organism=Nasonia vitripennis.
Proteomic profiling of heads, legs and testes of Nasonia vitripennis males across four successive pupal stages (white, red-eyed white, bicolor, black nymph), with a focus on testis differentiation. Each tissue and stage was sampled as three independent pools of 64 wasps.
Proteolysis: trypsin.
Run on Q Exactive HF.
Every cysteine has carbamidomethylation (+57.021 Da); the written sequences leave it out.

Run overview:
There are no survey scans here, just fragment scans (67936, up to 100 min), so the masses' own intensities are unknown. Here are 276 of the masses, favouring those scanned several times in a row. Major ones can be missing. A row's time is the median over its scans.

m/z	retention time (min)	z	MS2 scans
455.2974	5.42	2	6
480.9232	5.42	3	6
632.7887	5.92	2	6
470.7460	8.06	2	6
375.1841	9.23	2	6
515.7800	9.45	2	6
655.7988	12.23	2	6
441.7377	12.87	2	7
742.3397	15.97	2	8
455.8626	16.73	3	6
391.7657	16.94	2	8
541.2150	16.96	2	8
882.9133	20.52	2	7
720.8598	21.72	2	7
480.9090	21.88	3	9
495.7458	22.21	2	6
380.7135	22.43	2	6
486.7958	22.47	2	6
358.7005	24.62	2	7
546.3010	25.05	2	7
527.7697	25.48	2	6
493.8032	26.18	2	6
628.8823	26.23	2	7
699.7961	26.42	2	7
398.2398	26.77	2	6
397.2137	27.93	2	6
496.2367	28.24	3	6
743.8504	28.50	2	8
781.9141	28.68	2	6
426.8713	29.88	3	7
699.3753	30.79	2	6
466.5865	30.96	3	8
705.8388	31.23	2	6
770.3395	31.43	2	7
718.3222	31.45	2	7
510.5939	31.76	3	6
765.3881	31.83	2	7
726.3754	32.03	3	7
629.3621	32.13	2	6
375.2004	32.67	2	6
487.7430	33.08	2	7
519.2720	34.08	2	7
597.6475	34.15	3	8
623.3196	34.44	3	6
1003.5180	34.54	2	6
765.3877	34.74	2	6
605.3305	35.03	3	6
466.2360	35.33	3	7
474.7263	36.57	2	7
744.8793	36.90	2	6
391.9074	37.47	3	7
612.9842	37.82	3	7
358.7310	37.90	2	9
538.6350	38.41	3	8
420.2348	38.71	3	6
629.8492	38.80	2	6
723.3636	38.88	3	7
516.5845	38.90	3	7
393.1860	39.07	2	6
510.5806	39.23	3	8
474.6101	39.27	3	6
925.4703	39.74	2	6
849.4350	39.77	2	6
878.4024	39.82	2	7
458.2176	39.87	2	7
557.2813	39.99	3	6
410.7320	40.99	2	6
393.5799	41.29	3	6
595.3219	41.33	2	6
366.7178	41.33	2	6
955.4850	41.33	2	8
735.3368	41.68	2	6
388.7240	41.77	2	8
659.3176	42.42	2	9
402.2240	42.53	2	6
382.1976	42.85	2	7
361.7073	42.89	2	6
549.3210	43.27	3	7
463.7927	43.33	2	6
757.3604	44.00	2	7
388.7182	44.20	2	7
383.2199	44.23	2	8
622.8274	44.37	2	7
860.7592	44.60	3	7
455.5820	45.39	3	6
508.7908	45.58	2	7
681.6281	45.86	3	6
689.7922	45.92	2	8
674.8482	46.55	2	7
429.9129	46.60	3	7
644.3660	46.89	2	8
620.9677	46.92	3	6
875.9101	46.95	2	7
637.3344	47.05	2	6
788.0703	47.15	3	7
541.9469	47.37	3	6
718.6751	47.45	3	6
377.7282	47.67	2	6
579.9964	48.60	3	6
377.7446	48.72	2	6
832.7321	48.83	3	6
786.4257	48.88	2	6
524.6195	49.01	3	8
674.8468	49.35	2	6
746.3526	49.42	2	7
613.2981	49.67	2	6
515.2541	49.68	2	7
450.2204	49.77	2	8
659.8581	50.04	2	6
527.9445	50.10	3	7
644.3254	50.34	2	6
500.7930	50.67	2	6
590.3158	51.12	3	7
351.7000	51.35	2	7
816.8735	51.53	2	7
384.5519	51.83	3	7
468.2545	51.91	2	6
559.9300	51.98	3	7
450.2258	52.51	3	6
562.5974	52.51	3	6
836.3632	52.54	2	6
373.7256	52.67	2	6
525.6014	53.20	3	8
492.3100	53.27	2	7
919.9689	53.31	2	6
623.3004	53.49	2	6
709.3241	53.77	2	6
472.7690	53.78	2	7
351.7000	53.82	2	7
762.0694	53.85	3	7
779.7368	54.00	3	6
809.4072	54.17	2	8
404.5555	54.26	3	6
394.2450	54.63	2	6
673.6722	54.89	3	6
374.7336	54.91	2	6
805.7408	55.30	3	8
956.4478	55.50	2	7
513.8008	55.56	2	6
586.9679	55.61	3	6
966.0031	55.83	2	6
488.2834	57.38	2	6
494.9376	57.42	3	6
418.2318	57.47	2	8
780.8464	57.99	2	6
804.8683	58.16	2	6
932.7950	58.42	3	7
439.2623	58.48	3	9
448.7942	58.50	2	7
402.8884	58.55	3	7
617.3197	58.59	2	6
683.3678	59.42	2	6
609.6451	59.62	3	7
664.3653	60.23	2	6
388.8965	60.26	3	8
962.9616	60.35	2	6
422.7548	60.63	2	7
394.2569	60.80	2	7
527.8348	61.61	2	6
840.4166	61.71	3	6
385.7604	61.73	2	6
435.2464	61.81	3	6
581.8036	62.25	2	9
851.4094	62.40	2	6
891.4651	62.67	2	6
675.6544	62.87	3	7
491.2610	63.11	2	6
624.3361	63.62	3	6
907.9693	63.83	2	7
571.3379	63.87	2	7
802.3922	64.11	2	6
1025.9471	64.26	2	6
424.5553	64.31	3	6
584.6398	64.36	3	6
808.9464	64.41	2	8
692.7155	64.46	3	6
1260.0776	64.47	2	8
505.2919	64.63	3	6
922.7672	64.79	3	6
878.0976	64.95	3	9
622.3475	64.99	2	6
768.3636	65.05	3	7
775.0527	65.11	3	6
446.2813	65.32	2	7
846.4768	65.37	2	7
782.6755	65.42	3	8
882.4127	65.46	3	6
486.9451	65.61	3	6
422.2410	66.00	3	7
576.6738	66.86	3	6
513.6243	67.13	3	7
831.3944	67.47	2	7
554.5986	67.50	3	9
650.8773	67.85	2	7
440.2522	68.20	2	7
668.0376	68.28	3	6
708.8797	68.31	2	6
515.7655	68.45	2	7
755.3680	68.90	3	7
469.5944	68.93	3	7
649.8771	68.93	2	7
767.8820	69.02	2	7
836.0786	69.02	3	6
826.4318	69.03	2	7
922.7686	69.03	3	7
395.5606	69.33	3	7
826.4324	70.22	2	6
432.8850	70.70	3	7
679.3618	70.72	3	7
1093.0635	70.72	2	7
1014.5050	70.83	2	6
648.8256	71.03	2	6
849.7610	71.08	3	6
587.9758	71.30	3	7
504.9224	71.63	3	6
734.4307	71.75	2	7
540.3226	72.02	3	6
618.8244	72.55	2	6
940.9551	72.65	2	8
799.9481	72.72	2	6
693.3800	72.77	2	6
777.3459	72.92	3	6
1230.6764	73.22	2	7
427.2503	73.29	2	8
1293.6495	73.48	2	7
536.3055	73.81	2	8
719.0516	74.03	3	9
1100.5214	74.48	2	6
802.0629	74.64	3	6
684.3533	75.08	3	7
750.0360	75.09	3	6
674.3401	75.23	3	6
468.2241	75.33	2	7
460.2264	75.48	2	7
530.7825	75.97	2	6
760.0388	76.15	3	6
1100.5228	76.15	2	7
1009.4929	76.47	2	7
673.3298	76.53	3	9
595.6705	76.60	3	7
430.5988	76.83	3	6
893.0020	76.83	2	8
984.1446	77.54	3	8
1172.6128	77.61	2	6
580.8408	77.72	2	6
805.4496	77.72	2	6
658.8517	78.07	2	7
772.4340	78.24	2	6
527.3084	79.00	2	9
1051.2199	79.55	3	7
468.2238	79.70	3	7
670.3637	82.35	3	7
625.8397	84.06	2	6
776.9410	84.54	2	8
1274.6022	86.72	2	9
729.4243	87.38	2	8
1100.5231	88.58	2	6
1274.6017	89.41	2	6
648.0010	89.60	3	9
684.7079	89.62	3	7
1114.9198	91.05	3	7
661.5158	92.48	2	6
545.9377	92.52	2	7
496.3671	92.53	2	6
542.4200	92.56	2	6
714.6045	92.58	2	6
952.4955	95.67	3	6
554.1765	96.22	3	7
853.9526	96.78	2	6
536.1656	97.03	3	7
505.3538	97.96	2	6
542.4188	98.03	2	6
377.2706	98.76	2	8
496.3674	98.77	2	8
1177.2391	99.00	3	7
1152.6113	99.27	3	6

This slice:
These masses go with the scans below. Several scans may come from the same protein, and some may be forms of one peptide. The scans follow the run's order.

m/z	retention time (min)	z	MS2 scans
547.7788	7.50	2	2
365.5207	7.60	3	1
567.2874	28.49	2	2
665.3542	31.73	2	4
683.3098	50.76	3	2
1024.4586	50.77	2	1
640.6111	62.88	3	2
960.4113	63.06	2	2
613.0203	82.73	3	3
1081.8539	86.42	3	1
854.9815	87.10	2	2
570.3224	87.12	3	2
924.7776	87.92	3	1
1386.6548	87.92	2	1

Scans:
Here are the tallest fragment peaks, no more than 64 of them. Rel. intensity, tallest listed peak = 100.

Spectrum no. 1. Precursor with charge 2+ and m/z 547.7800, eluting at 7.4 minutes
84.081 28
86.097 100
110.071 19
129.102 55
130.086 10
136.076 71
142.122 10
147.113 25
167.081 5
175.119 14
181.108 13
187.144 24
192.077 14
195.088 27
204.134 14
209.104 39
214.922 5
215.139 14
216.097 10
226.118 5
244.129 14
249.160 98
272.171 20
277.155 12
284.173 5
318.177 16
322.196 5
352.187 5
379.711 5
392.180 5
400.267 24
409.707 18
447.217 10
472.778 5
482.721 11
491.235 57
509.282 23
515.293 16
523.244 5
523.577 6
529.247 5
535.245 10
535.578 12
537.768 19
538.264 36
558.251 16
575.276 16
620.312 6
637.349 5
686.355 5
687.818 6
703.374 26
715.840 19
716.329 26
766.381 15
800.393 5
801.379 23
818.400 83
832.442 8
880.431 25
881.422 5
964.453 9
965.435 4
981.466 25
Peak identities: 84.081 [imm. K-NH3], 86.097 [imm. L/I], 129.102 [y1-H2O], 130.086 [y1-NH3], 136.076 [imm. Y], 147.113 [y1], 204.134 [y2], 244.129 [internal DK], 249.160 [a2], 277.155 [b2], 318.177 [y3], 352.187 [y6++], 392.180 [b3], 409.707 [y7++], 447.217 [y4], 482.721 [y8-NH3++], 491.235 [y8++], 558.251 [y5-NH3], 575.276 [y5], 703.374 [y6], 800.393 [y7-H2O], 801.379 [y7-NH3], 818.400 [y7], 981.466 [y8]
Best match: LYDKQENGK [near certain, 99%]

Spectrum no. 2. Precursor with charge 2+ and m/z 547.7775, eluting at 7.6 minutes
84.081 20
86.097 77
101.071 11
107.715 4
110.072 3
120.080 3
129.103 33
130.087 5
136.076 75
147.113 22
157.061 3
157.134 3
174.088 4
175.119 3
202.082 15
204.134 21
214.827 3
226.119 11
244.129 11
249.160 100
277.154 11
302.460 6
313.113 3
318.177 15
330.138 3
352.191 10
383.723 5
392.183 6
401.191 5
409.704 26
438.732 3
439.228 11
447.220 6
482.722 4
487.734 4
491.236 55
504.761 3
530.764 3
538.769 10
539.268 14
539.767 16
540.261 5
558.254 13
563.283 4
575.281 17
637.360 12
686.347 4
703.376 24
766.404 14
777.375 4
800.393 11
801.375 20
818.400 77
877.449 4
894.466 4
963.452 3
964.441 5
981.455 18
The same precursor as scan 1 and at about the same time. Recurring here: that scan's y4, y5, y6, y6++, y7, y7++, y8 and y8++.
Peak identities: 84.081 [imm. K-NH3], 86.097 [imm. L/I], 101.071 [imm. Q], 129.103 [y1-H2O], 130.087 [y1-NH3], 136.076 [imm. Y], 147.113 [y1], 204.134 [y2], 244.129 [internal DK], 249.160 [a2], 277.154 [b2], 318.177 [y3], 352.191 [y6++], 392.183 [b3], 401.191 [y7-NH3++], 409.704 [y7++], 447.220 [y4], 482.722 [y8-NH3++], 491.236 [y8++], 538.769 [p-H2O++], 539.268 [p-NH3++], 539.767 [p-NH3++ M+1], 558.254 [y5-NH3], 575.281 [y5], 686.347 [y6-NH3], 703.376 [y6], 777.375 [b6], 800.393 [y7-H2O], 801.375 [y7-NH3], 818.400 [y7], 963.452 [y8-H2O], 964.441 [y8-NH3], 981.455 [y8]
Best match: LYDKQENGK [near certain, 99%]

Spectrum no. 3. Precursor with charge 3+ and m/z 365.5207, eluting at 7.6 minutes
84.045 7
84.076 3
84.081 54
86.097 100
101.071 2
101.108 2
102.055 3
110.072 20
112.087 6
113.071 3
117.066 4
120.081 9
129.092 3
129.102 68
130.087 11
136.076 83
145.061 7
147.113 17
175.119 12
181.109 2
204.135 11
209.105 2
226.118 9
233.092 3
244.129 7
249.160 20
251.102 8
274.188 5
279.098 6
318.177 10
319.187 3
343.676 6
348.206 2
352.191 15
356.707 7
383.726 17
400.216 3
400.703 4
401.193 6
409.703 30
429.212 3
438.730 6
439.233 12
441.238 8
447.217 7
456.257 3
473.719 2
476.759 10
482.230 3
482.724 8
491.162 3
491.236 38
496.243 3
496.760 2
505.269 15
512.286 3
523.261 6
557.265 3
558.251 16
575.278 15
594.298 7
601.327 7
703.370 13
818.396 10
Same neutral mass as scan 2, in a different charge state and at about the same time. Recurring here: that scan's y3, y4, y5, y6, y6++, y7, y7++ and y8++.
Peak identities: 84.045 [imm. E-H2O], 84.081 [imm. K-NH3], 86.097 [imm. L/I], 101.071 [imm. Q], 101.108 [imm. K], 102.055 [imm. E], 129.102 [y1-H2O], 130.087 [y1-NH3], 136.076 [imm. Y], 147.113 [y1], 204.135 [y2], 244.129 [internal DK], 249.160 [a2], 251.102 [internal YD-CO], 279.098 [internal YD], 318.177 [y3], 343.676 [y6-NH3++], 352.191 [y6++], 400.703 [y7-H2O++], 401.193 [y7-NH3++], 409.703 [y7++], 429.212 [y4-H2O], 447.217 [y4], 482.230 [y8-H2O++], 482.724 [y8-NH3++], 491.236 [y8++], 557.265 [y5-H2O], 558.251 [y5-NH3], 575.278 [y5], 703.370 [y6], 818.396 [y7]
Best match: LYDKQENGK [near certain, 99%]

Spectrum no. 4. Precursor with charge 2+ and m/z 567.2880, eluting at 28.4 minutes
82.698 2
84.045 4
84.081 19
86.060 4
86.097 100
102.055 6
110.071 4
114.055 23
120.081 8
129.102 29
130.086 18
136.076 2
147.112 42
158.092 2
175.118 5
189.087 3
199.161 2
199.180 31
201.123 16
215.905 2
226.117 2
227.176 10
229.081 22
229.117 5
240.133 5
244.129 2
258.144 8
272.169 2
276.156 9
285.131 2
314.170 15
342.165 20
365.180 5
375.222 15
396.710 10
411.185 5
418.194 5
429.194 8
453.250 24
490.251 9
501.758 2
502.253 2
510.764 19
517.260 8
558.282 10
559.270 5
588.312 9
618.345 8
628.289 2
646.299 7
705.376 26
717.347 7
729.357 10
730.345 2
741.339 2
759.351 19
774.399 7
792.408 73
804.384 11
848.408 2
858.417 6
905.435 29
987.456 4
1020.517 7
Peak identities: 84.045 [imm. E-H2O], 84.081 [imm. K-NH3], 86.060 [a1], 86.097 [imm. L/I], 102.055 [imm. E], 114.055 [b1], 129.102 [y1-H2O], 130.086 [y1-NH3], 147.112 [y1], 201.123 [internal LS], 229.081 [b2], 229.117 [internal DL], 244.129 [internal KD], 258.144 [y2-H2O], 276.156 [y2], 314.170 [a3], 342.165 [b3], 375.222 [y3], 396.710 [y7++], 411.185 [b4-H2O], 418.194 [internal SSKD], 429.194 [b4], 453.250 [y8++], 490.251 [y4], 501.758 [y9-H2O++], 502.253 [y9-NH3++], 510.764 [y9++], 558.282 [p-H2O++], 618.345 [y5], 705.376 [y6], 741.339 [b7-H2O], 759.351 [b7], 774.399 [y7-H2O], 792.408 [y7], 858.417 [b8], 987.456 [b9], 1020.517 [y9]
Best match: (ac)-ADLSSKDVEK [near certain, 99%]

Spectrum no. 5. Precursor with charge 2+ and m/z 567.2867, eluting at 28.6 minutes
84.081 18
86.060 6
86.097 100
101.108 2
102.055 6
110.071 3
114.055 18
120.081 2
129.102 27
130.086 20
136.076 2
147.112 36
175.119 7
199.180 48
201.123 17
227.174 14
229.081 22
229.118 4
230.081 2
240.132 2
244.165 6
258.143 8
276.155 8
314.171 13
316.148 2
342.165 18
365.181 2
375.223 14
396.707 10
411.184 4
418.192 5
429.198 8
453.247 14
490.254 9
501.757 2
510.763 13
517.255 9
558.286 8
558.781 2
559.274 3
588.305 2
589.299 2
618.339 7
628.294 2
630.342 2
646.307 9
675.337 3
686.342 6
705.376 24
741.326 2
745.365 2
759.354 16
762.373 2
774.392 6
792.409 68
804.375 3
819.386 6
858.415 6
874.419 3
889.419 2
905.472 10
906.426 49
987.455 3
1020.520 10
The same precursor as scan 4 and at about the same time. The peaks in common include scan 4's y4, y5, y6, y7, y7++, y8++, y9 and y9++.
Peak identities: 84.081 [imm. K-NH3], 86.060 [a1], 86.097 [imm. L/I], 101.108 [imm. K], 102.055 [imm. E], 114.055 [b1], 129.102 [y1-H2O], 130.086 [y1-NH3], 147.112 [y1], 201.123 [internal LS], 229.081 [b2], 229.118 [internal DL], 258.143 [y2-H2O], 276.155 [y2], 314.171 [a3], 316.148 [internal DLS], 342.165 [b3], 375.223 [y3], 396.707 [y7++], 411.184 [b4-H2O], 418.192 [internal SSKD], 429.198 [b4], 453.247 [y8++], 490.254 [y4], 501.757 [y9-H2O++], 510.763 [y9++], 558.286 [p-H2O++], 558.781 [p-NH3++], 618.339 [y5], 705.376 [y6], 759.354 [b7], 774.392 [y7-H2O], 792.409 [y7], 858.415 [b8], 987.455 [b9], 1020.520 [y9]
Best match: (ac)-ADLSSKDVEK [near certain, 99%]

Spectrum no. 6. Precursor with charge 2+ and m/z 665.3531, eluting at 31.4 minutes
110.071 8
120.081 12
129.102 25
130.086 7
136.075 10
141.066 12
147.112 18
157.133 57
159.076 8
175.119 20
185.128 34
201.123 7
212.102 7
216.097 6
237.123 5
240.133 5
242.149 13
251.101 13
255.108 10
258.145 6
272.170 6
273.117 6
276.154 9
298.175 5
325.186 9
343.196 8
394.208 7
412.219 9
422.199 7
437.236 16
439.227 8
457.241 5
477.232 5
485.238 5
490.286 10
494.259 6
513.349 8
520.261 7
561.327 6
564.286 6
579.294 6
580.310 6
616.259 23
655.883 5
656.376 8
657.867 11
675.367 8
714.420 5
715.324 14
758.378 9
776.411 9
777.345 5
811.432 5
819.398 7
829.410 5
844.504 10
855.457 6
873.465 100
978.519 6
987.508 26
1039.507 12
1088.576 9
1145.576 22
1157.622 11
Peak identities: 129.102 [y1-H2O], 130.086 [y1-NH3], 141.066 [internal GT-H2O], 147.112 [y1], 157.133 [a2], 159.076 [internal GT], 185.128 [b2], 212.102 [internal NP], 216.097 [internal TN], 242.149 [b3], 255.108 [internal GTN-H2O], 258.145 [y2-H2O], 273.117 [internal GTN], 276.154 [y2], 325.186 [b4-H2O], 343.196 [b4], 437.236 [y8++], 439.227 [b5-H2O], 457.241 [b5], 490.286 [y4], 494.259 [y9++], 561.327 [y5], 564.286 [y11-H2O++], 675.367 [y6], 776.411 [y7], 855.457 [y8-H2O], 873.465 [y8], 987.508 [y9], 1145.576 [y11]
Best match: ALGTNPTNATIEK [near certain, 99%]

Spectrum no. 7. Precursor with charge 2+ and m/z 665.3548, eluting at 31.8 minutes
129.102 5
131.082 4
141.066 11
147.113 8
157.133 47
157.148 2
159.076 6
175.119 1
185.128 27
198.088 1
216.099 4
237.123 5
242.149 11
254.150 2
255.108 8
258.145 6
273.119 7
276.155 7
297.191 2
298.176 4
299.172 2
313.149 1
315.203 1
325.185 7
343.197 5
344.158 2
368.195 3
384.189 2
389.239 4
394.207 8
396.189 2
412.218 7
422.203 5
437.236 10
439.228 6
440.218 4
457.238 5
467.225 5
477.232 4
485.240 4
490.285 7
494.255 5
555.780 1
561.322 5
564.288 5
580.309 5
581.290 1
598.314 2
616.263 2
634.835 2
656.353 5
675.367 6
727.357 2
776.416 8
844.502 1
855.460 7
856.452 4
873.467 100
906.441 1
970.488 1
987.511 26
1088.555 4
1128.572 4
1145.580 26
Same precursor as scan 6 and at about the same time. Recurring here: that scan's y5, y6, y7, y8, y8++, y9, y9++ and y11.
Peak identities: 129.102 [y1-H2O], 131.082 [internal GT-CO], 141.066 [internal GT-H2O], 147.113 [y1], 157.133 [a2], 159.076 [internal GT], 185.128 [b2], 198.088 [internal TN-H2O], 216.099 [internal TN], 242.149 [b3], 255.108 [internal GTN-H2O], 258.145 [y2-H2O], 273.119 [internal GTN], 276.155 [y2], 313.149 [internal TNP], 315.203 [a4], 325.185 [b4-H2O], 343.197 [b4], 384.189 [internal PTNA], 389.239 [y3], 437.236 [y8++], 439.228 [b5-H2O], 440.218 [b5-NH3], 457.238 [b5], 490.285 [y4], 494.255 [y9++], 561.322 [y5], 564.288 [y11-H2O++], 598.314 [internal PTNATI], 656.353 [p-H2O++], 675.367 [y6], 776.416 [y7], 855.460 [y8-H2O], 873.467 [y8], 970.488 [y9-NH3], 987.511 [y9], 1088.555 [y10], 1145.580 [y11]
Best match: ALGTNPTNATIEK [near certain, 99%]

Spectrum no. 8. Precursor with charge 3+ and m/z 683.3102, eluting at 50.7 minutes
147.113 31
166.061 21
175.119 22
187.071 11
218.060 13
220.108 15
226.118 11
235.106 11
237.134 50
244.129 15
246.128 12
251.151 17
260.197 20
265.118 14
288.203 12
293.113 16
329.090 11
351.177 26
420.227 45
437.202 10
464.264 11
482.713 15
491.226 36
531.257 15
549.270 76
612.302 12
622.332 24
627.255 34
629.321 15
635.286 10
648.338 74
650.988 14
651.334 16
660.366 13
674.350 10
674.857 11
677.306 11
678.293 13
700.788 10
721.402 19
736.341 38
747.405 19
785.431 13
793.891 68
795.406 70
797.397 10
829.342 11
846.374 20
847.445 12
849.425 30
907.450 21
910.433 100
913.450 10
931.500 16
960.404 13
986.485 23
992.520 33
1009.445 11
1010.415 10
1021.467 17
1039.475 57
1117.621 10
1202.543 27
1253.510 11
Peak identities: 147.113 [y1], 218.060 [internal GC], 226.118 [b2-H2O], 244.129 [b2], 260.197 [y2], 265.118 [internal YE-CO], 293.113 [internal YE], 420.227 [y3], 531.257 [y4-H2O], 549.270 [y4], 612.302 [b5-NH3], 627.255 [b10++], 629.321 [b5], 648.338 [y5], 677.306 [p-H2O+++], 700.788 [b11++], 795.406 [y6], 829.342 [b7-NH3], 846.374 [b7], 910.433 [y7], 960.404 [y15++], 1009.445 [b8], 1021.467 [y8-H2O], 1039.475 [y8], 1202.543 [y9], 1253.510 [b10]
Best match: KDKEQGCYEDFVECLK [near certain, 99%]
Likely interfering peptide: VHNLPEGGFLHLTTQCAR, charge 3, m/z 684.01; its peaks: 175.119 [y1], 237.134 [b2], 351.177 [b3], 464.264 [b4], 736.341 [y6], 849.425 [y7], 986.485 [y8]

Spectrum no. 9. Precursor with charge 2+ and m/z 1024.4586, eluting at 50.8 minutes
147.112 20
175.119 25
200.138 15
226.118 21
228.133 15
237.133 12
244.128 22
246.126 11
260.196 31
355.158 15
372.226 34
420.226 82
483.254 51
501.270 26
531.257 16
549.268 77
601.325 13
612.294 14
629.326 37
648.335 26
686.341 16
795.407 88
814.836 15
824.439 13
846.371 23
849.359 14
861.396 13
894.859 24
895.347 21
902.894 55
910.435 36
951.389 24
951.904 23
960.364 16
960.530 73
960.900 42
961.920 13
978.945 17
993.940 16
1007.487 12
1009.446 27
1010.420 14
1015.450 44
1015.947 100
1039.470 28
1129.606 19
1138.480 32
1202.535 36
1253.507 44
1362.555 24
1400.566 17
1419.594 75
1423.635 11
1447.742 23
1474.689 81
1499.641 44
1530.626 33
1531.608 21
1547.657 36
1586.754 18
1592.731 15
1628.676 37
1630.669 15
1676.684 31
The same neutral mass as scan 8, in a different charge state and at about the same time. The peaks in common include scan 8's y2, y3, y4, y5, y6, y7, y8 and y9.
Peak identities: 147.112 [y1], 226.118 [b2-H2O], 244.128 [b2], 260.196 [y2], 372.226 [b3], 420.226 [y3], 483.254 [b4-H2O], 501.270 [b4], 531.257 [y4-H2O], 549.268 [y4], 601.325 [a5], 612.294 [b5-NH3], 629.326 [b5], 648.335 [y5], 686.341 [b6], 795.407 [y6], 814.836 [b13++], 846.371 [b7], 894.859 [b14++], 902.894 [y14++], 910.435 [y7], 951.389 [b15++], 951.904 [y15-NH3++], 1009.446 [b8], 1015.450 [p-H2O++], 1015.947 [p-NH3++], 1039.470 [y8], 1138.480 [b9], 1202.535 [y9], 1253.507 [b10], 1362.555 [y10], 1400.566 [b11], 1419.594 [y11], 1499.641 [b12], 1530.626 [y12-NH3], 1547.657 [y12], 1628.676 [b13], 1676.684 [y13]
Best match: KDKEQGCYEDFVECLK [near certain, 99%]

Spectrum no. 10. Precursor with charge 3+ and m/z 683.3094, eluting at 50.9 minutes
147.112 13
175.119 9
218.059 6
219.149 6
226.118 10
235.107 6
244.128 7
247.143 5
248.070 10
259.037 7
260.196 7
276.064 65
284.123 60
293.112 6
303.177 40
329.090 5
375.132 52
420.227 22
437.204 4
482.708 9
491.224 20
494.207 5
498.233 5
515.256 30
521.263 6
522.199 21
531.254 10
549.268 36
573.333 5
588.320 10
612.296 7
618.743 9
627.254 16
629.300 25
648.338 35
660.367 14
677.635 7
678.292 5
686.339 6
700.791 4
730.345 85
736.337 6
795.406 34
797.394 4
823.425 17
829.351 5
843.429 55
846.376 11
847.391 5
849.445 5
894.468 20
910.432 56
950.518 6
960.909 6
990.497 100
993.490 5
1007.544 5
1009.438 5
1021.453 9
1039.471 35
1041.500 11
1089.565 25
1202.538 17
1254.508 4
Same precursor as scan 8 and at about the same time. Recurring here: scan 8's y2, y3, y4, y5, y6, y7, y8 and y9.
Peak identities: 147.112 [y1], 226.118 [b2-H2O], 244.128 [b2], 260.196 [y2], 420.227 [y3], 531.254 [y4-H2O], 549.268 [y4], 612.296 [b5-NH3], 618.743 [b10-NH3++], 627.254 [b10++], 648.338 [y5], 677.635 [p-NH3+++], 686.339 [b6], 700.791 [b11++], 795.406 [y6], 829.351 [b7-NH3], 846.376 [b7], 910.432 [y7], 1009.438 [b8], 1039.471 [y8], 1202.538 [y9]
Best match: KDKEQGCYEDFVECLK [near certain, 99%]
Likely interfering peptide: DCVFITNPDQR, charge 2, m/z 682.82; its peaks: 175.119 [y1], 276.064 [b2], 303.177 [y2], 375.132 [b3], 515.256 [y4], 522.199 [b4], 629.300 [y5], 730.345 [y6], 843.429 [y7], 990.497 [y8], 1089.565 [y9]

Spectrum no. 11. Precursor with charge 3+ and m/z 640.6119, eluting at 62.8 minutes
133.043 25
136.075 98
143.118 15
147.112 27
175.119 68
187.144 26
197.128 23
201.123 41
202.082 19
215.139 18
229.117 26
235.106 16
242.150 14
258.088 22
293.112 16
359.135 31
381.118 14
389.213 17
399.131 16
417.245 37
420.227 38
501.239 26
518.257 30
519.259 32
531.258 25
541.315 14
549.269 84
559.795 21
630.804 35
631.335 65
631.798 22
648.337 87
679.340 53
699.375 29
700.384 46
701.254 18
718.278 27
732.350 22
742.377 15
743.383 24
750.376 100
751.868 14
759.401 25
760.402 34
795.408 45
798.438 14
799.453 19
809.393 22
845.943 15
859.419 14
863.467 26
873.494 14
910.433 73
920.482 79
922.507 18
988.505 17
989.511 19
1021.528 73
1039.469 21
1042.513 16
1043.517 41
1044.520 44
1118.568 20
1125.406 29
Against scan 9, this peptide measures about 128.09 Da lighter. Shared peaks include scan 9's y1, y3, y4, y5, y6, y7 and y8. Shifted by that mass: that scan's b7 to 718.278 (b6 here), b10 to 1125.406 (b9 here).
Peak identities: 133.043 [imm. C(cam)], 136.075 [imm. Y], 147.112 [y1], 420.227 [y3], 531.258 [y4-H2O], 549.269 [y4], 648.337 [y5], 701.254 [b6-NH3], 718.278 [b6], 795.408 [y6], 910.433 [y7], 1039.469 [y8], 1125.406 [b9]
Best match: DKEQGCYEDFVECLK [near certain, 99%]
Likely interfering peptide: CPTGLAFDIER, charge 2, m/z 639.81; its peaks: 175.119 [y1], 258.088 [b2], 359.135 [b3], 417.245 [y3], 679.340 [y5], 750.376 [y6], 920.482 [y8], 1021.528 [y9]

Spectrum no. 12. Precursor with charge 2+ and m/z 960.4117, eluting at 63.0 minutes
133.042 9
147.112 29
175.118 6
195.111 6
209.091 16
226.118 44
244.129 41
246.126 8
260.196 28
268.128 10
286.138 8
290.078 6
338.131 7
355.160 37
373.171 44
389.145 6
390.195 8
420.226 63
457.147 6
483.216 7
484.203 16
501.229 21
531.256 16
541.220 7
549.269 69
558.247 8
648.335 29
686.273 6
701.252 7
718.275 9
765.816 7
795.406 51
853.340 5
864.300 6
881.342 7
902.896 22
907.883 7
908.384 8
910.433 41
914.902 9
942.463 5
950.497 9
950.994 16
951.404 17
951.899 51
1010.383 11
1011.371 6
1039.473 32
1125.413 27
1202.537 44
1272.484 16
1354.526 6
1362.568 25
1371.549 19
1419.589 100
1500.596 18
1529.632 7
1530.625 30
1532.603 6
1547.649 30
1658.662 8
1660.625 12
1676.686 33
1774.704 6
The same neutral mass as scan 11, at another charge and at about the same time. Shared peaks include scan 11's b9, y1, y3, y4, y5, y6, y7 and y8.
Peak identities: 133.042 [imm. C(cam)], 147.112 [y1], 226.118 [b2-H2O], 244.129 [b2], 260.196 [y2], 290.078 [internal EC], 355.160 [b3-H2O], 373.171 [b3], 389.145 [internal VEC], 420.226 [y3], 483.216 [b4-H2O], 484.203 [b4-NH3], 501.229 [b4], 531.256 [y4-H2O], 541.220 [b5-NH3], 549.269 [y4], 558.247 [b5], 648.335 [y5], 686.273 [b11++], 701.252 [b6-NH3], 718.275 [b6], 765.816 [y12-NH3++], 795.406 [y6], 881.342 [b7], 902.896 [y14++], 910.433 [y7], 951.404 [p-H2O++], 951.899 [p-NH3++], 1010.383 [b8], 1039.473 [y8], 1125.413 [b9], 1202.537 [y9], 1272.484 [b10], 1354.526 [b11-NH3], 1362.568 [y10], 1371.549 [b11], 1419.589 [y11], 1500.596 [b12], 1529.632 [y12-H2O], 1530.625 [y12-NH3], 1547.649 [y12], 1660.625 [b13], 1676.686 [y13]
Best match: DKEQGCYEDFVECLK [near certain, 99%]

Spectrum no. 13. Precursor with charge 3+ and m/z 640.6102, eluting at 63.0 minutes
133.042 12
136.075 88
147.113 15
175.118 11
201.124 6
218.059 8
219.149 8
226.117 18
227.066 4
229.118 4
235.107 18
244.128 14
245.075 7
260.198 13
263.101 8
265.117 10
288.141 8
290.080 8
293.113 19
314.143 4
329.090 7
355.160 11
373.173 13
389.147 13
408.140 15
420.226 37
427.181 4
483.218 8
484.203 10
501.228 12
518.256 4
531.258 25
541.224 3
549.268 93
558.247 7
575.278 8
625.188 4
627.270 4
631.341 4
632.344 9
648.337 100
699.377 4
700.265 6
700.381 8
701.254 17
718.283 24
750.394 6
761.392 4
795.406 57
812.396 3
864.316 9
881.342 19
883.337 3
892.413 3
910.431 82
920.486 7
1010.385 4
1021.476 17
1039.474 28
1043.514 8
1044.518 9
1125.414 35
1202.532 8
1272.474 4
The same neutral mass as scan 12, in a different charge state and at about the same time. Shared peaks include that scan's y2, y3, y4, y5, y6, y7, y8 and y9.
Peak identities: 133.042 [imm. C(cam)], 136.075 [imm. Y], 147.113 [y1], 201.124 [internal VE-CO], 218.059 [internal GC], 226.117 [b2-H2O], 227.066 [internal ED-H2O], 229.118 [internal VE], 235.107 [internal DF-CO], 244.128 [b2], 245.075 [internal ED], 260.198 [y2], 263.101 [internal DF], 265.117 [internal YE-CO], 290.080 [internal EC], 293.113 [internal YE], 355.160 [b3-H2O], 373.173 [b3], 389.147 [internal VEC], 408.140 [internal YED], 420.226 [y3], 483.218 [b4-H2O], 484.203 [b4-NH3], 501.228 [b4], 531.258 [y4-H2O], 541.224 [b5-NH3], 549.268 [y4], 558.247 [b5], 648.337 [y5], 700.265 [b6-H2O], 701.254 [b6-NH3], 718.283 [b6], 795.406 [y6], 864.316 [b7-NH3], 881.342 [b7], 892.413 [y7-H2O], 910.431 [y7], 1010.385 [b8], 1039.474 [y8], 1125.414 [b9], 1202.532 [y9], 1272.474 [b10]
Best match: DKEQGCYEDFVECLK [near certain, 99%]

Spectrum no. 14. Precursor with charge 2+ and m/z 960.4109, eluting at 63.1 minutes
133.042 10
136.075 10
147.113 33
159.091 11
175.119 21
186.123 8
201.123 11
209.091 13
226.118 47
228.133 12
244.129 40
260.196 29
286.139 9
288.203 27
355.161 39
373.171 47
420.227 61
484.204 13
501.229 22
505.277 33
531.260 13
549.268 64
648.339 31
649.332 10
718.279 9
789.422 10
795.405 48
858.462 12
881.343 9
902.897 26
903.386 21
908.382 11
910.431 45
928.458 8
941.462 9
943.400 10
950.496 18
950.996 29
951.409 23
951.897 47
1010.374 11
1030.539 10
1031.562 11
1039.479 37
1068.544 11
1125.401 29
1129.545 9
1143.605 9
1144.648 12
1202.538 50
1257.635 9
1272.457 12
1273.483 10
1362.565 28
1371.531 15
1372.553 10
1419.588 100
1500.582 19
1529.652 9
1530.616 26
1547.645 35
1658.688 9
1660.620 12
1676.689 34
Same neutral mass as scan 13, at another charge and at about the same time. Shared peaks include that scan's y2, y3, y4, y5, y6, y7, y8 and y9.
Peak identities: 133.042 [imm. C(cam)], 136.075 [imm. Y], 147.113 [y1], 226.118 [b2-H2O], 244.129 [b2], 260.196 [y2], 355.161 [b3-H2O], 373.171 [b3], 420.227 [y3], 484.204 [b4-NH3], 501.229 [b4], 531.260 [y4-H2O], 549.268 [y4], 648.339 [y5], 718.279 [b6], 795.405 [y6], 881.343 [b7], 902.897 [y14++], 910.431 [y7], 951.409 [p-H2O++], 951.897 [p-NH3++], 1039.479 [y8], 1202.538 [y9], 1362.565 [y10], 1419.588 [y11], 1500.582 [b12], 1530.616 [y12-NH3], 1547.645 [y12], 1658.688 [y13-H2O], 1660.620 [b13], 1676.689 [y13]
Best match: DKEQGCYEDFVECLK [near certain, 99%]

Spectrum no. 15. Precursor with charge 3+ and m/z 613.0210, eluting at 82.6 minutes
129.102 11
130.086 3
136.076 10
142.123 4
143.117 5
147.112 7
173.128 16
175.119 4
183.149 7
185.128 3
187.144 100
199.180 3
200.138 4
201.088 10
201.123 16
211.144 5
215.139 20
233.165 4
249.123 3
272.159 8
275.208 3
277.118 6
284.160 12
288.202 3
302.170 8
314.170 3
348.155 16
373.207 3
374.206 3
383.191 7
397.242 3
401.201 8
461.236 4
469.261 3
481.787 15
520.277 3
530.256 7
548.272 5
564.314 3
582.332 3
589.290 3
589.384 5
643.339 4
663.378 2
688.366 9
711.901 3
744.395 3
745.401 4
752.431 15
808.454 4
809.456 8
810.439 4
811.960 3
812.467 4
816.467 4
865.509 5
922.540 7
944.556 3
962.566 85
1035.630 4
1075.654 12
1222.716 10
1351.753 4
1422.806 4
Peak identities: 129.102 [y1-H2O], 130.086 [y1-NH3], 136.076 [imm. Y], 147.112 [y1], 173.128 [internal LS-CO], 183.149 [internal LP-CO], 185.128 [internal LA], 187.144 [a2], 201.088 [internal AE], 201.123 [internal LS], 211.144 [internal LP], 215.139 [b2], 249.123 [internal EF-CO], 272.159 [internal SLA], 275.208 [y2], 277.118 [internal EF], 284.160 [b3-H2O], 302.170 [b3], 314.170 [internal LAE], 348.155 [internal AEF], 374.206 [internal PIY], 397.242 [b4-H2O], 401.201 [internal SLAE], 461.236 [internal LAEF], 481.787 [y8++], 688.366 [internal PIYSQV], 711.901 [y12++], 744.395 [b7-H2O], 752.431 [y6], 811.960 [y14++], 812.467 [y14++ M+1], 865.509 [y7], 944.556 [y8-H2O], 962.566 [y8], 1075.654 [y9], 1222.716 [y10], 1351.753 [y11], 1422.806 [y12]
Best match: TLSLAEFLPIYSQVKK [near certain, 99%]

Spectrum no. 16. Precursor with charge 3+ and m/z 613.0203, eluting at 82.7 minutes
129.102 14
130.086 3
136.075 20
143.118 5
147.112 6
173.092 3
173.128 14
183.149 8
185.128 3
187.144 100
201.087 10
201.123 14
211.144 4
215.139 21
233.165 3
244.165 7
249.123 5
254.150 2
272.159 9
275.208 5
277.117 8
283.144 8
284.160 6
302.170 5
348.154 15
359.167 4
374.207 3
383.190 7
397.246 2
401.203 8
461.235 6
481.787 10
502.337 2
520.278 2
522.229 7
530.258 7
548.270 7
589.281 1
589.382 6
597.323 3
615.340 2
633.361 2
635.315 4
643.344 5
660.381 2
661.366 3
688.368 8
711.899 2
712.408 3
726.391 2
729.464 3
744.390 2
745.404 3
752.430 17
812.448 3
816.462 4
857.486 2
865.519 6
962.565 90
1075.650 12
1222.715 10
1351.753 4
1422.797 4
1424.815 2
The same precursor as scan 15 and at about the same time. The peaks in common include scan 15's y7, y8, y8++, y9, y10, y11, y12 and y12++.
Peak identities: 129.102 [y1-H2O], 130.086 [y1-NH3], 136.075 [imm. Y], 147.112 [y1], 173.092 [internal AE-CO], 173.128 [internal LS-CO], 183.149 [internal LP-CO], 185.128 [internal LA], 187.144 [a2], 201.087 [internal AE], 201.123 [internal LS], 211.144 [internal LP], 215.139 [b2], 249.123 [internal EF-CO], 254.150 [internal SLA-H2O], 272.159 [internal SLA], 275.208 [y2], 277.117 [internal EF], 284.160 [b3-H2O], 302.170 [b3], 348.154 [internal AEF], 374.207 [internal PIY], 397.246 [b4-H2O], 401.203 [internal SLAE], 461.235 [internal LAEF], 481.787 [y8++], 502.337 [y4], 597.323 [b6-H2O], 615.340 [b6], 688.368 [internal PIYSQV], 711.899 [y12++], 744.390 [b7-H2O], 752.430 [y6], 865.519 [y7], 962.565 [y8], 1075.650 [y9], 1222.715 [y10], 1351.753 [y11], 1422.797 [y12]
Best match: TLSLAEFLPIYSQVKK [near certain, 99%]

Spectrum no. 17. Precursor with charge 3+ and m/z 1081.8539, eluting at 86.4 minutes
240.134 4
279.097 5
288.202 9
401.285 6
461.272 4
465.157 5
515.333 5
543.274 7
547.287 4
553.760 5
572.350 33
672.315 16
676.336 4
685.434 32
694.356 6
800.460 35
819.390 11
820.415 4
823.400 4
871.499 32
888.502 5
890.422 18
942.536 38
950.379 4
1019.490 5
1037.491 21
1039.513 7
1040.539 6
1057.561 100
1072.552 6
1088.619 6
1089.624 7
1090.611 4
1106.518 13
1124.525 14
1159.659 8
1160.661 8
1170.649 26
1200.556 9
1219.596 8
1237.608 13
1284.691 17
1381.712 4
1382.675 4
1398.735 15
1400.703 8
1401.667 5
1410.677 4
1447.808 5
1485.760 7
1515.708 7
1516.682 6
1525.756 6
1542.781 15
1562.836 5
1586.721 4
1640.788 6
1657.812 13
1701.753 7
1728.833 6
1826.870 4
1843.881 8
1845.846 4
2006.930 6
Peak identities: 279.097 [internal YD], 288.202 [y2], 401.285 [y3], 465.157 [internal YDAD], 515.333 [y4], 543.274 [b5], 553.760 [b10-H2O++], 572.350 [y5], 672.315 [b6], 685.434 [y6], 800.460 [y7], 819.390 [b7], 820.415 [y16-H2O++], 871.499 [y8], 890.422 [b8], 942.536 [y9], 1019.490 [b9-H2O], 1037.491 [b9], 1040.539 [y10-NH3], 1057.561 [y10], 1106.518 [b10-H2O], 1124.525 [b10], 1170.649 [y11], 1219.596 [b11-H2O], 1237.608 [b11], 1284.691 [y12], 1381.712 [y13-NH3], 1382.675 [b12-H2O], 1398.735 [y13], 1485.760 [y14], 1515.708 [b13], 1525.756 [y15-NH3], 1542.781 [y15], 1586.721 [b14], 1640.788 [y16-NH3], 1657.812 [y16], 1701.753 [b15], 1728.833 [y17], 1826.870 [y18-NH3], 1843.881 [y18], 2006.930 [y19]
Best match: DVEKAEFAFSIYDADGSNNIDAADLGNLLR [near certain, 99%]

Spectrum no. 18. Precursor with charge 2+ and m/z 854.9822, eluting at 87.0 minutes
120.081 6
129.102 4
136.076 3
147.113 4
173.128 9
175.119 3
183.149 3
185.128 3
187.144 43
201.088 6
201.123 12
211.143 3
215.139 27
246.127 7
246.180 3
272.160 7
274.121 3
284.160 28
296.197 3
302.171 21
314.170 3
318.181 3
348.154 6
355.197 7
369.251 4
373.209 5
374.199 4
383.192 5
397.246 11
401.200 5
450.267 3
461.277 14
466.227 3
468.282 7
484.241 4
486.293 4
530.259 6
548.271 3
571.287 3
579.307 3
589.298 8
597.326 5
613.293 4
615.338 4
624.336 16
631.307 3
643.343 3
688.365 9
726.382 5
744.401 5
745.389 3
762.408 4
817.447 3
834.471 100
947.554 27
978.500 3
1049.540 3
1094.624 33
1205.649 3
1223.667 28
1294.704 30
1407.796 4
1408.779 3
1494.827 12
Compared with scan 16, this peptide measures about 128.09 Da lighter. Recurring here: that scan's b2, b3, b6 and y1. Shifted by that mass: that scan's y6 to 624.336 (y5 here), y8 to 834.471 (y7 here), y9 to 947.554 (y8 here), y10 to 1094.624 (y9 here), y11 to 1223.667 (y10 here).
Peak identities: 120.081 [imm. F], 129.102 [y1-H2O], 136.076 [imm. Y], 147.113 [y1], 173.128 [internal LS-CO], 183.149 [internal LP-CO], 185.128 [internal LA], 187.144 [a2], 201.088 [internal AE], 201.123 [internal LS], 211.143 [internal LP], 215.139 [b2], 246.180 [y2], 272.160 [internal SLA], 284.160 [b3-H2O], 302.171 [b3], 314.170 [internal LAE], 348.154 [internal AEF], 397.246 [b4-H2O], 461.277 [y4], 468.282 [b5-H2O], 486.293 [b5], 589.298 [internal PIYSQ], 597.326 [b6-H2O], 615.338 [b6], 624.336 [y5], 688.365 [internal PIYSQV], 744.401 [b7-H2O], 762.408 [b7], 817.447 [y7-NH3], 834.471 [y7], 947.554 [y8], 1094.624 [y9], 1205.649 [y10-H2O], 1223.667 [y10], 1294.704 [y11], 1407.796 [y12], 1494.827 [y13]
Best match: TLSLAEFLPIYSQVK [near certain, 99%]

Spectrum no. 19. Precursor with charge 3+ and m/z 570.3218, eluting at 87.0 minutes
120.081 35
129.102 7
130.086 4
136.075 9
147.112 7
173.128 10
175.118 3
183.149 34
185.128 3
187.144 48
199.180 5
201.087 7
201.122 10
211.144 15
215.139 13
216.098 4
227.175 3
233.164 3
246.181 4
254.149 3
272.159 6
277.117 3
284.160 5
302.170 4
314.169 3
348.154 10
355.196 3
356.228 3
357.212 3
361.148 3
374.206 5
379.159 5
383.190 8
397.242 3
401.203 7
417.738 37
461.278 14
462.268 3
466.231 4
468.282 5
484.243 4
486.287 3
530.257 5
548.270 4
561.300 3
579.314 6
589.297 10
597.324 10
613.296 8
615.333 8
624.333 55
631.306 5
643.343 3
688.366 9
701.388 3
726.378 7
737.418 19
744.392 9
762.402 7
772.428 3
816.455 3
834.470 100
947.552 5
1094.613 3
Same neutral mass as scan 18, at another charge and at about the same time. Shared peaks include that scan's b6, b7, y1, y2, y5, y7, y8 and y9.
Peak identities: 120.081 [imm. F], 129.102 [y1-H2O], 130.086 [y1-NH3], 136.075 [imm. Y], 147.112 [y1], 173.128 [internal LS-CO], 183.149 [internal LP-CO], 185.128 [internal LA], 187.144 [a2], 201.087 [internal AE], 201.122 [internal LS], 211.144 [internal LP], 215.139 [b2], 216.098 [internal SQ], 246.181 [y2], 254.149 [internal SLA-H2O], 272.159 [internal SLA], 277.117 [internal EF], 284.160 [b3-H2O], 302.170 [b3], 314.169 [internal LAE], 348.154 [internal AEF], 356.228 [y3-H2O], 357.212 [y3-NH3], 361.148 [internal YSQ-H2O], 374.206 [internal PIY], 379.159 [internal YSQ], 397.242 [b4-H2O], 401.203 [internal SLAE], 417.738 [y7++], 468.282 [b5-H2O], 486.287 [b5], 589.297 [internal PIYSQ], 597.324 [b6-H2O], 615.333 [b6], 624.333 [y5], 688.366 [internal PIYSQV], 737.418 [y6], 744.392 [b7-H2O], 762.402 [b7], 816.455 [y7-H2O], 834.470 [y7], 947.552 [y8], 1094.613 [y9]
Best match: TLSLAEFLPIYSQVK [near certain, 99%]

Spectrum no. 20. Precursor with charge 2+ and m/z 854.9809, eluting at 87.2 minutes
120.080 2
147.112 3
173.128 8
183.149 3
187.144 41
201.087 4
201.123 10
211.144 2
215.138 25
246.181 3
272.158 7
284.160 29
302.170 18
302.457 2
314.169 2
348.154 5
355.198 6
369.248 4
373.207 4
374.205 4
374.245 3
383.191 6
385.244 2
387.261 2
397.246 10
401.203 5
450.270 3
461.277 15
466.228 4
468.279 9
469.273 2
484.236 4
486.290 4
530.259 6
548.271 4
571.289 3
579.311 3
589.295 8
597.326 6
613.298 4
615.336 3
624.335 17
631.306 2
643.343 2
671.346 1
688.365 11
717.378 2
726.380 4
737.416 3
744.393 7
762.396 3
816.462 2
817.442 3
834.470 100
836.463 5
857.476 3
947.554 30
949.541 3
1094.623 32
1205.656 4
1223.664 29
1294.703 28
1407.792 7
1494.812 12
Same precursor as scan 18 and at about the same time. The peaks in common include that scan's y5, y7, y8, y9, y10, y11, y12 and y13.
Peak identities: 120.080 [imm. F], 147.112 [y1], 173.128 [internal LS-CO], 183.149 [internal LP-CO], 187.144 [a2], 201.087 [internal AE], 201.123 [internal LS], 211.144 [internal LP], 215.138 [b2], 246.181 [y2], 272.158 [internal SLA], 284.160 [b3-H2O], 302.170 [b3], 314.169 [internal LAE], 348.154 [internal AEF], 374.205 [internal PIY], 385.244 [internal LSLA], 397.246 [b4-H2O], 401.203 [internal SLAE], 461.277 [y4], 468.279 [b5-H2O], 486.290 [b5], 589.295 [internal PIYSQ], 597.326 [b6-H2O], 615.336 [b6], 624.335 [y5], 688.365 [internal PIYSQV], 737.416 [y6], 744.393 [b7-H2O], 762.396 [b7], 816.462 [y7-H2O], 817.442 [y7-NH3], 834.470 [y7], 857.476 [b8-H2O], 947.554 [y8], 1094.623 [y9], 1205.656 [y10-H2O], 1223.664 [y10], 1294.703 [y11], 1407.792 [y12], 1494.812 [y13]
Best match: TLSLAEFLPIYSQVK [near certain, 99%]

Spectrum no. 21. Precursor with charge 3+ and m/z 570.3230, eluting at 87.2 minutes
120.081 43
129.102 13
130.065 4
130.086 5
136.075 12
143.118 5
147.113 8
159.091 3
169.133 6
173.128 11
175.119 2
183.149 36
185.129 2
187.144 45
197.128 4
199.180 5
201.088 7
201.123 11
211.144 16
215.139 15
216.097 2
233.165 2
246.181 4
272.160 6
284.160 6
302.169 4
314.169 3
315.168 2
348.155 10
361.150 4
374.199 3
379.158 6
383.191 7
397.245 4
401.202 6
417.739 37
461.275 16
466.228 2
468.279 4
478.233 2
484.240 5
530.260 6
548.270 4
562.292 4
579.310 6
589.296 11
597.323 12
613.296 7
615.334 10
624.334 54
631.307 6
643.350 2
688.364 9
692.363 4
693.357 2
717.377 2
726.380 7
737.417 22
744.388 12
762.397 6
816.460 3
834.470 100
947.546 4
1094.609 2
Same neutral mass as scan 20, at another charge and at about the same time. The peaks in common include scan 20's b7, y1, y2, y4, y5, y6, y7 and y8.
Peak identities: 120.081 [imm. F], 129.102 [y1-H2O], 130.086 [y1-NH3], 136.075 [imm. Y], 147.113 [y1], 173.128 [internal LS-CO], 183.149 [internal LP-CO], 185.129 [internal LA], 187.144 [a2], 197.128 [b2-H2O], 201.088 [internal AE], 201.123 [internal LS], 211.144 [internal LP], 215.139 [b2], 216.097 [internal SQ], 246.181 [y2], 272.160 [internal SLA], 284.160 [b3-H2O], 302.169 [b3], 314.169 [internal LAE], 315.168 [internal SQV], 348.155 [internal AEF], 361.150 [internal YSQ-H2O], 379.158 [internal YSQ], 397.245 [b4-H2O], 401.202 [internal SLAE], 417.739 [y7++], 461.275 [y4], 468.279 [b5-H2O], 589.296 [internal PIYSQ], 597.323 [b6-H2O], 615.334 [b6], 624.334 [y5], 688.364 [internal PIYSQV], 737.417 [y6], 744.388 [b7-H2O], 762.397 [b7], 816.460 [y7-H2O], 834.470 [y7], 947.546 [y8]
Best match: TLSLAEFLPIYSQVK [near certain, 99%]

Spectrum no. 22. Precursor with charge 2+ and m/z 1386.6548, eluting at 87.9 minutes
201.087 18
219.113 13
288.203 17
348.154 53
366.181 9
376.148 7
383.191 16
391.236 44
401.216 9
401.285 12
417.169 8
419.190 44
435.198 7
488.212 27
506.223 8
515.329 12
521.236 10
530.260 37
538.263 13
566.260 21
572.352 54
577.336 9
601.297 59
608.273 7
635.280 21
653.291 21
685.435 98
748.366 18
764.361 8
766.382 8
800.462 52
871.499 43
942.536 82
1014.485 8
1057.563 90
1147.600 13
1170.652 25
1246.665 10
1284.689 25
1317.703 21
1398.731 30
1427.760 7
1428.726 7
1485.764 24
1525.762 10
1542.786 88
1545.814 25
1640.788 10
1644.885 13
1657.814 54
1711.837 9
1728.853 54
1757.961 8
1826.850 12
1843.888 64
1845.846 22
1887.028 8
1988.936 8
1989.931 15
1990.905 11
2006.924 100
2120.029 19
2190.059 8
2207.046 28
Against scan 17, the neutral mass is about 471.24 Da lighter. The peaks in common include that scan's y12, y13, y14, y15, y16, y17, y18 and y19. Shifted by that mass: that scan's b7 to 348.154 (b3 here), b9 to 566.260 (b5 here), b10 to 653.291 (b6 here).
Peak identities: 201.087 [b2], 219.113 [internal FA], 288.203 [y2], 348.154 [b3], 366.181 [internal FAF], 401.285 [y3], 419.190 [b4], 515.329 [y4], 538.263 [a5], 566.260 [b5], 572.352 [y5], 635.280 [b6-H2O], 653.291 [b6], 685.435 [y6], 748.366 [b7-H2O], 766.382 [b7], 800.462 [y7], 871.499 [y8], 942.536 [y9], 1057.563 [y10], 1170.652 [y11], 1284.689 [y12], 1398.731 [y13], 1485.764 [y14], 1525.762 [y15-NH3], 1542.786 [y15], 1640.788 [y16-NH3], 1657.814 [y16], 1711.837 [y17-NH3], 1728.853 [y17], 1826.850 [y18-NH3], 1843.888 [y18], 1988.936 [y19-H2O], 1989.931 [y19-H2O M+1], 2006.924 [y19], 2120.029 [y20], 2207.046 [y21]
Best match: AEFAFSIYDADGSNNIDAADLGNLLR [near certain, 99%]

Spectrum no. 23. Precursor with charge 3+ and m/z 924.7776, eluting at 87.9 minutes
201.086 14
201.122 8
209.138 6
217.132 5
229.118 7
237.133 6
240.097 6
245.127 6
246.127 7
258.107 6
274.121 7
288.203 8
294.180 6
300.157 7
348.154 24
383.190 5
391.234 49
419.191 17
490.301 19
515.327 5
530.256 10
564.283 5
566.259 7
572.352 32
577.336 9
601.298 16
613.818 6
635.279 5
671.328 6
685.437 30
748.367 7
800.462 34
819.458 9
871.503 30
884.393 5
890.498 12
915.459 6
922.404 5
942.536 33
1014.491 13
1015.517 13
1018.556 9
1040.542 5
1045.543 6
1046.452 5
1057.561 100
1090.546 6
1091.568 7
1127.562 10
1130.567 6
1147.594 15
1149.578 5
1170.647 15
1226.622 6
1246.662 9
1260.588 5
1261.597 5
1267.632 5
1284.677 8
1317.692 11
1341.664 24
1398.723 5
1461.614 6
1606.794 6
The same neutral mass as scan 22, at another charge and at about the same time. Shared peaks include scan 22's y6, y7, y8, y9, y10, y11, y12 and y13.
Peak identities: 201.086 [b2], 201.122 [internal SI], 229.118 [internal ID], 258.107 [internal DAA], 288.203 [y2], 300.157 [internal IDA], 348.154 [b3], 419.191 [b4], 515.327 [y4], 566.259 [b5], 572.352 [y5], 635.279 [b6-H2O], 685.437 [y6], 748.367 [b7-H2O], 800.462 [y7], 871.503 [y8], 942.536 [y9], 1040.542 [y10-NH3], 1057.561 [y10], 1170.647 [y11], 1284.677 [y12], 1398.723 [y13]
Best match: AEFAFSIYDADGSNNIDAADLGNLLR [near certain, 99%]

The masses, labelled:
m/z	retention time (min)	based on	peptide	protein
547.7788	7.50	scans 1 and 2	LYDKQENGK	Myosin light chain alkali (A0A7M7HFB4)
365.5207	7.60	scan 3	LYDKQENGK	Myosin light chain alkali (A0A7M7HFB4)
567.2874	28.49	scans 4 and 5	(ac)-ADLSSKDVEK	Myosin light chain alkali (A0A7M7HFB4)
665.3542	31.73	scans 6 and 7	ALGTNPTNATIEK	Myosin light chain alkali (A0A7M7HFB4)
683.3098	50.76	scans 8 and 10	KDKEQGCYEDFVECLK	Myosin light chain alkali (A0A7M7HFB4)
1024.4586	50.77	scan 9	KDKEQGCYEDFVECLK	Myosin light chain alkali (A0A7M7HFB4)
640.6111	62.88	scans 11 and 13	DKEQGCYEDFVECLK	Myosin light chain alkali (A0A7M7HFB4)
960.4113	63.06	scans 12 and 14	DKEQGCYEDFVECLK	Myosin light chain alkali (A0A7M7HFB4)
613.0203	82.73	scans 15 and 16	TLSLAEFLPIYSQVKK	Myosin light chain alkali (A0A7M7HFB4)
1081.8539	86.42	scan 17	DVEKAEFAFSIYDADGSNNIDAADLGNLLR	Myosin light chain alkali (A0A7M7HFB4)
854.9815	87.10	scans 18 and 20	TLSLAEFLPIYSQVK	Myosin light chain alkali (A0A7M7HFB4)
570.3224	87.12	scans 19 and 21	TLSLAEFLPIYSQVK	Myosin light chain alkali (A0A7M7HFB4)
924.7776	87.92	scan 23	AEFAFSIYDADGSNNIDAADLGNLLR	Myosin light chain alkali (A0A7M7HFB4)
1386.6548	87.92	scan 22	AEFAFSIYDADGSNNIDAADLGNLLR	Myosin light chain alkali (A0A7M7HFB4)

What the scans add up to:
- Scans 1, 2, 3, 4, 5, 6, 7, 8, 9, 10, 11, 12, 13, 14, 15, 16, 17, 18, 19, 20, 21, 22 and 23: 9 peptides of Myosin light chain alkali (A0A7M7HFB4). These scans cover residues 2-50 and 61-100 of its 150 residues.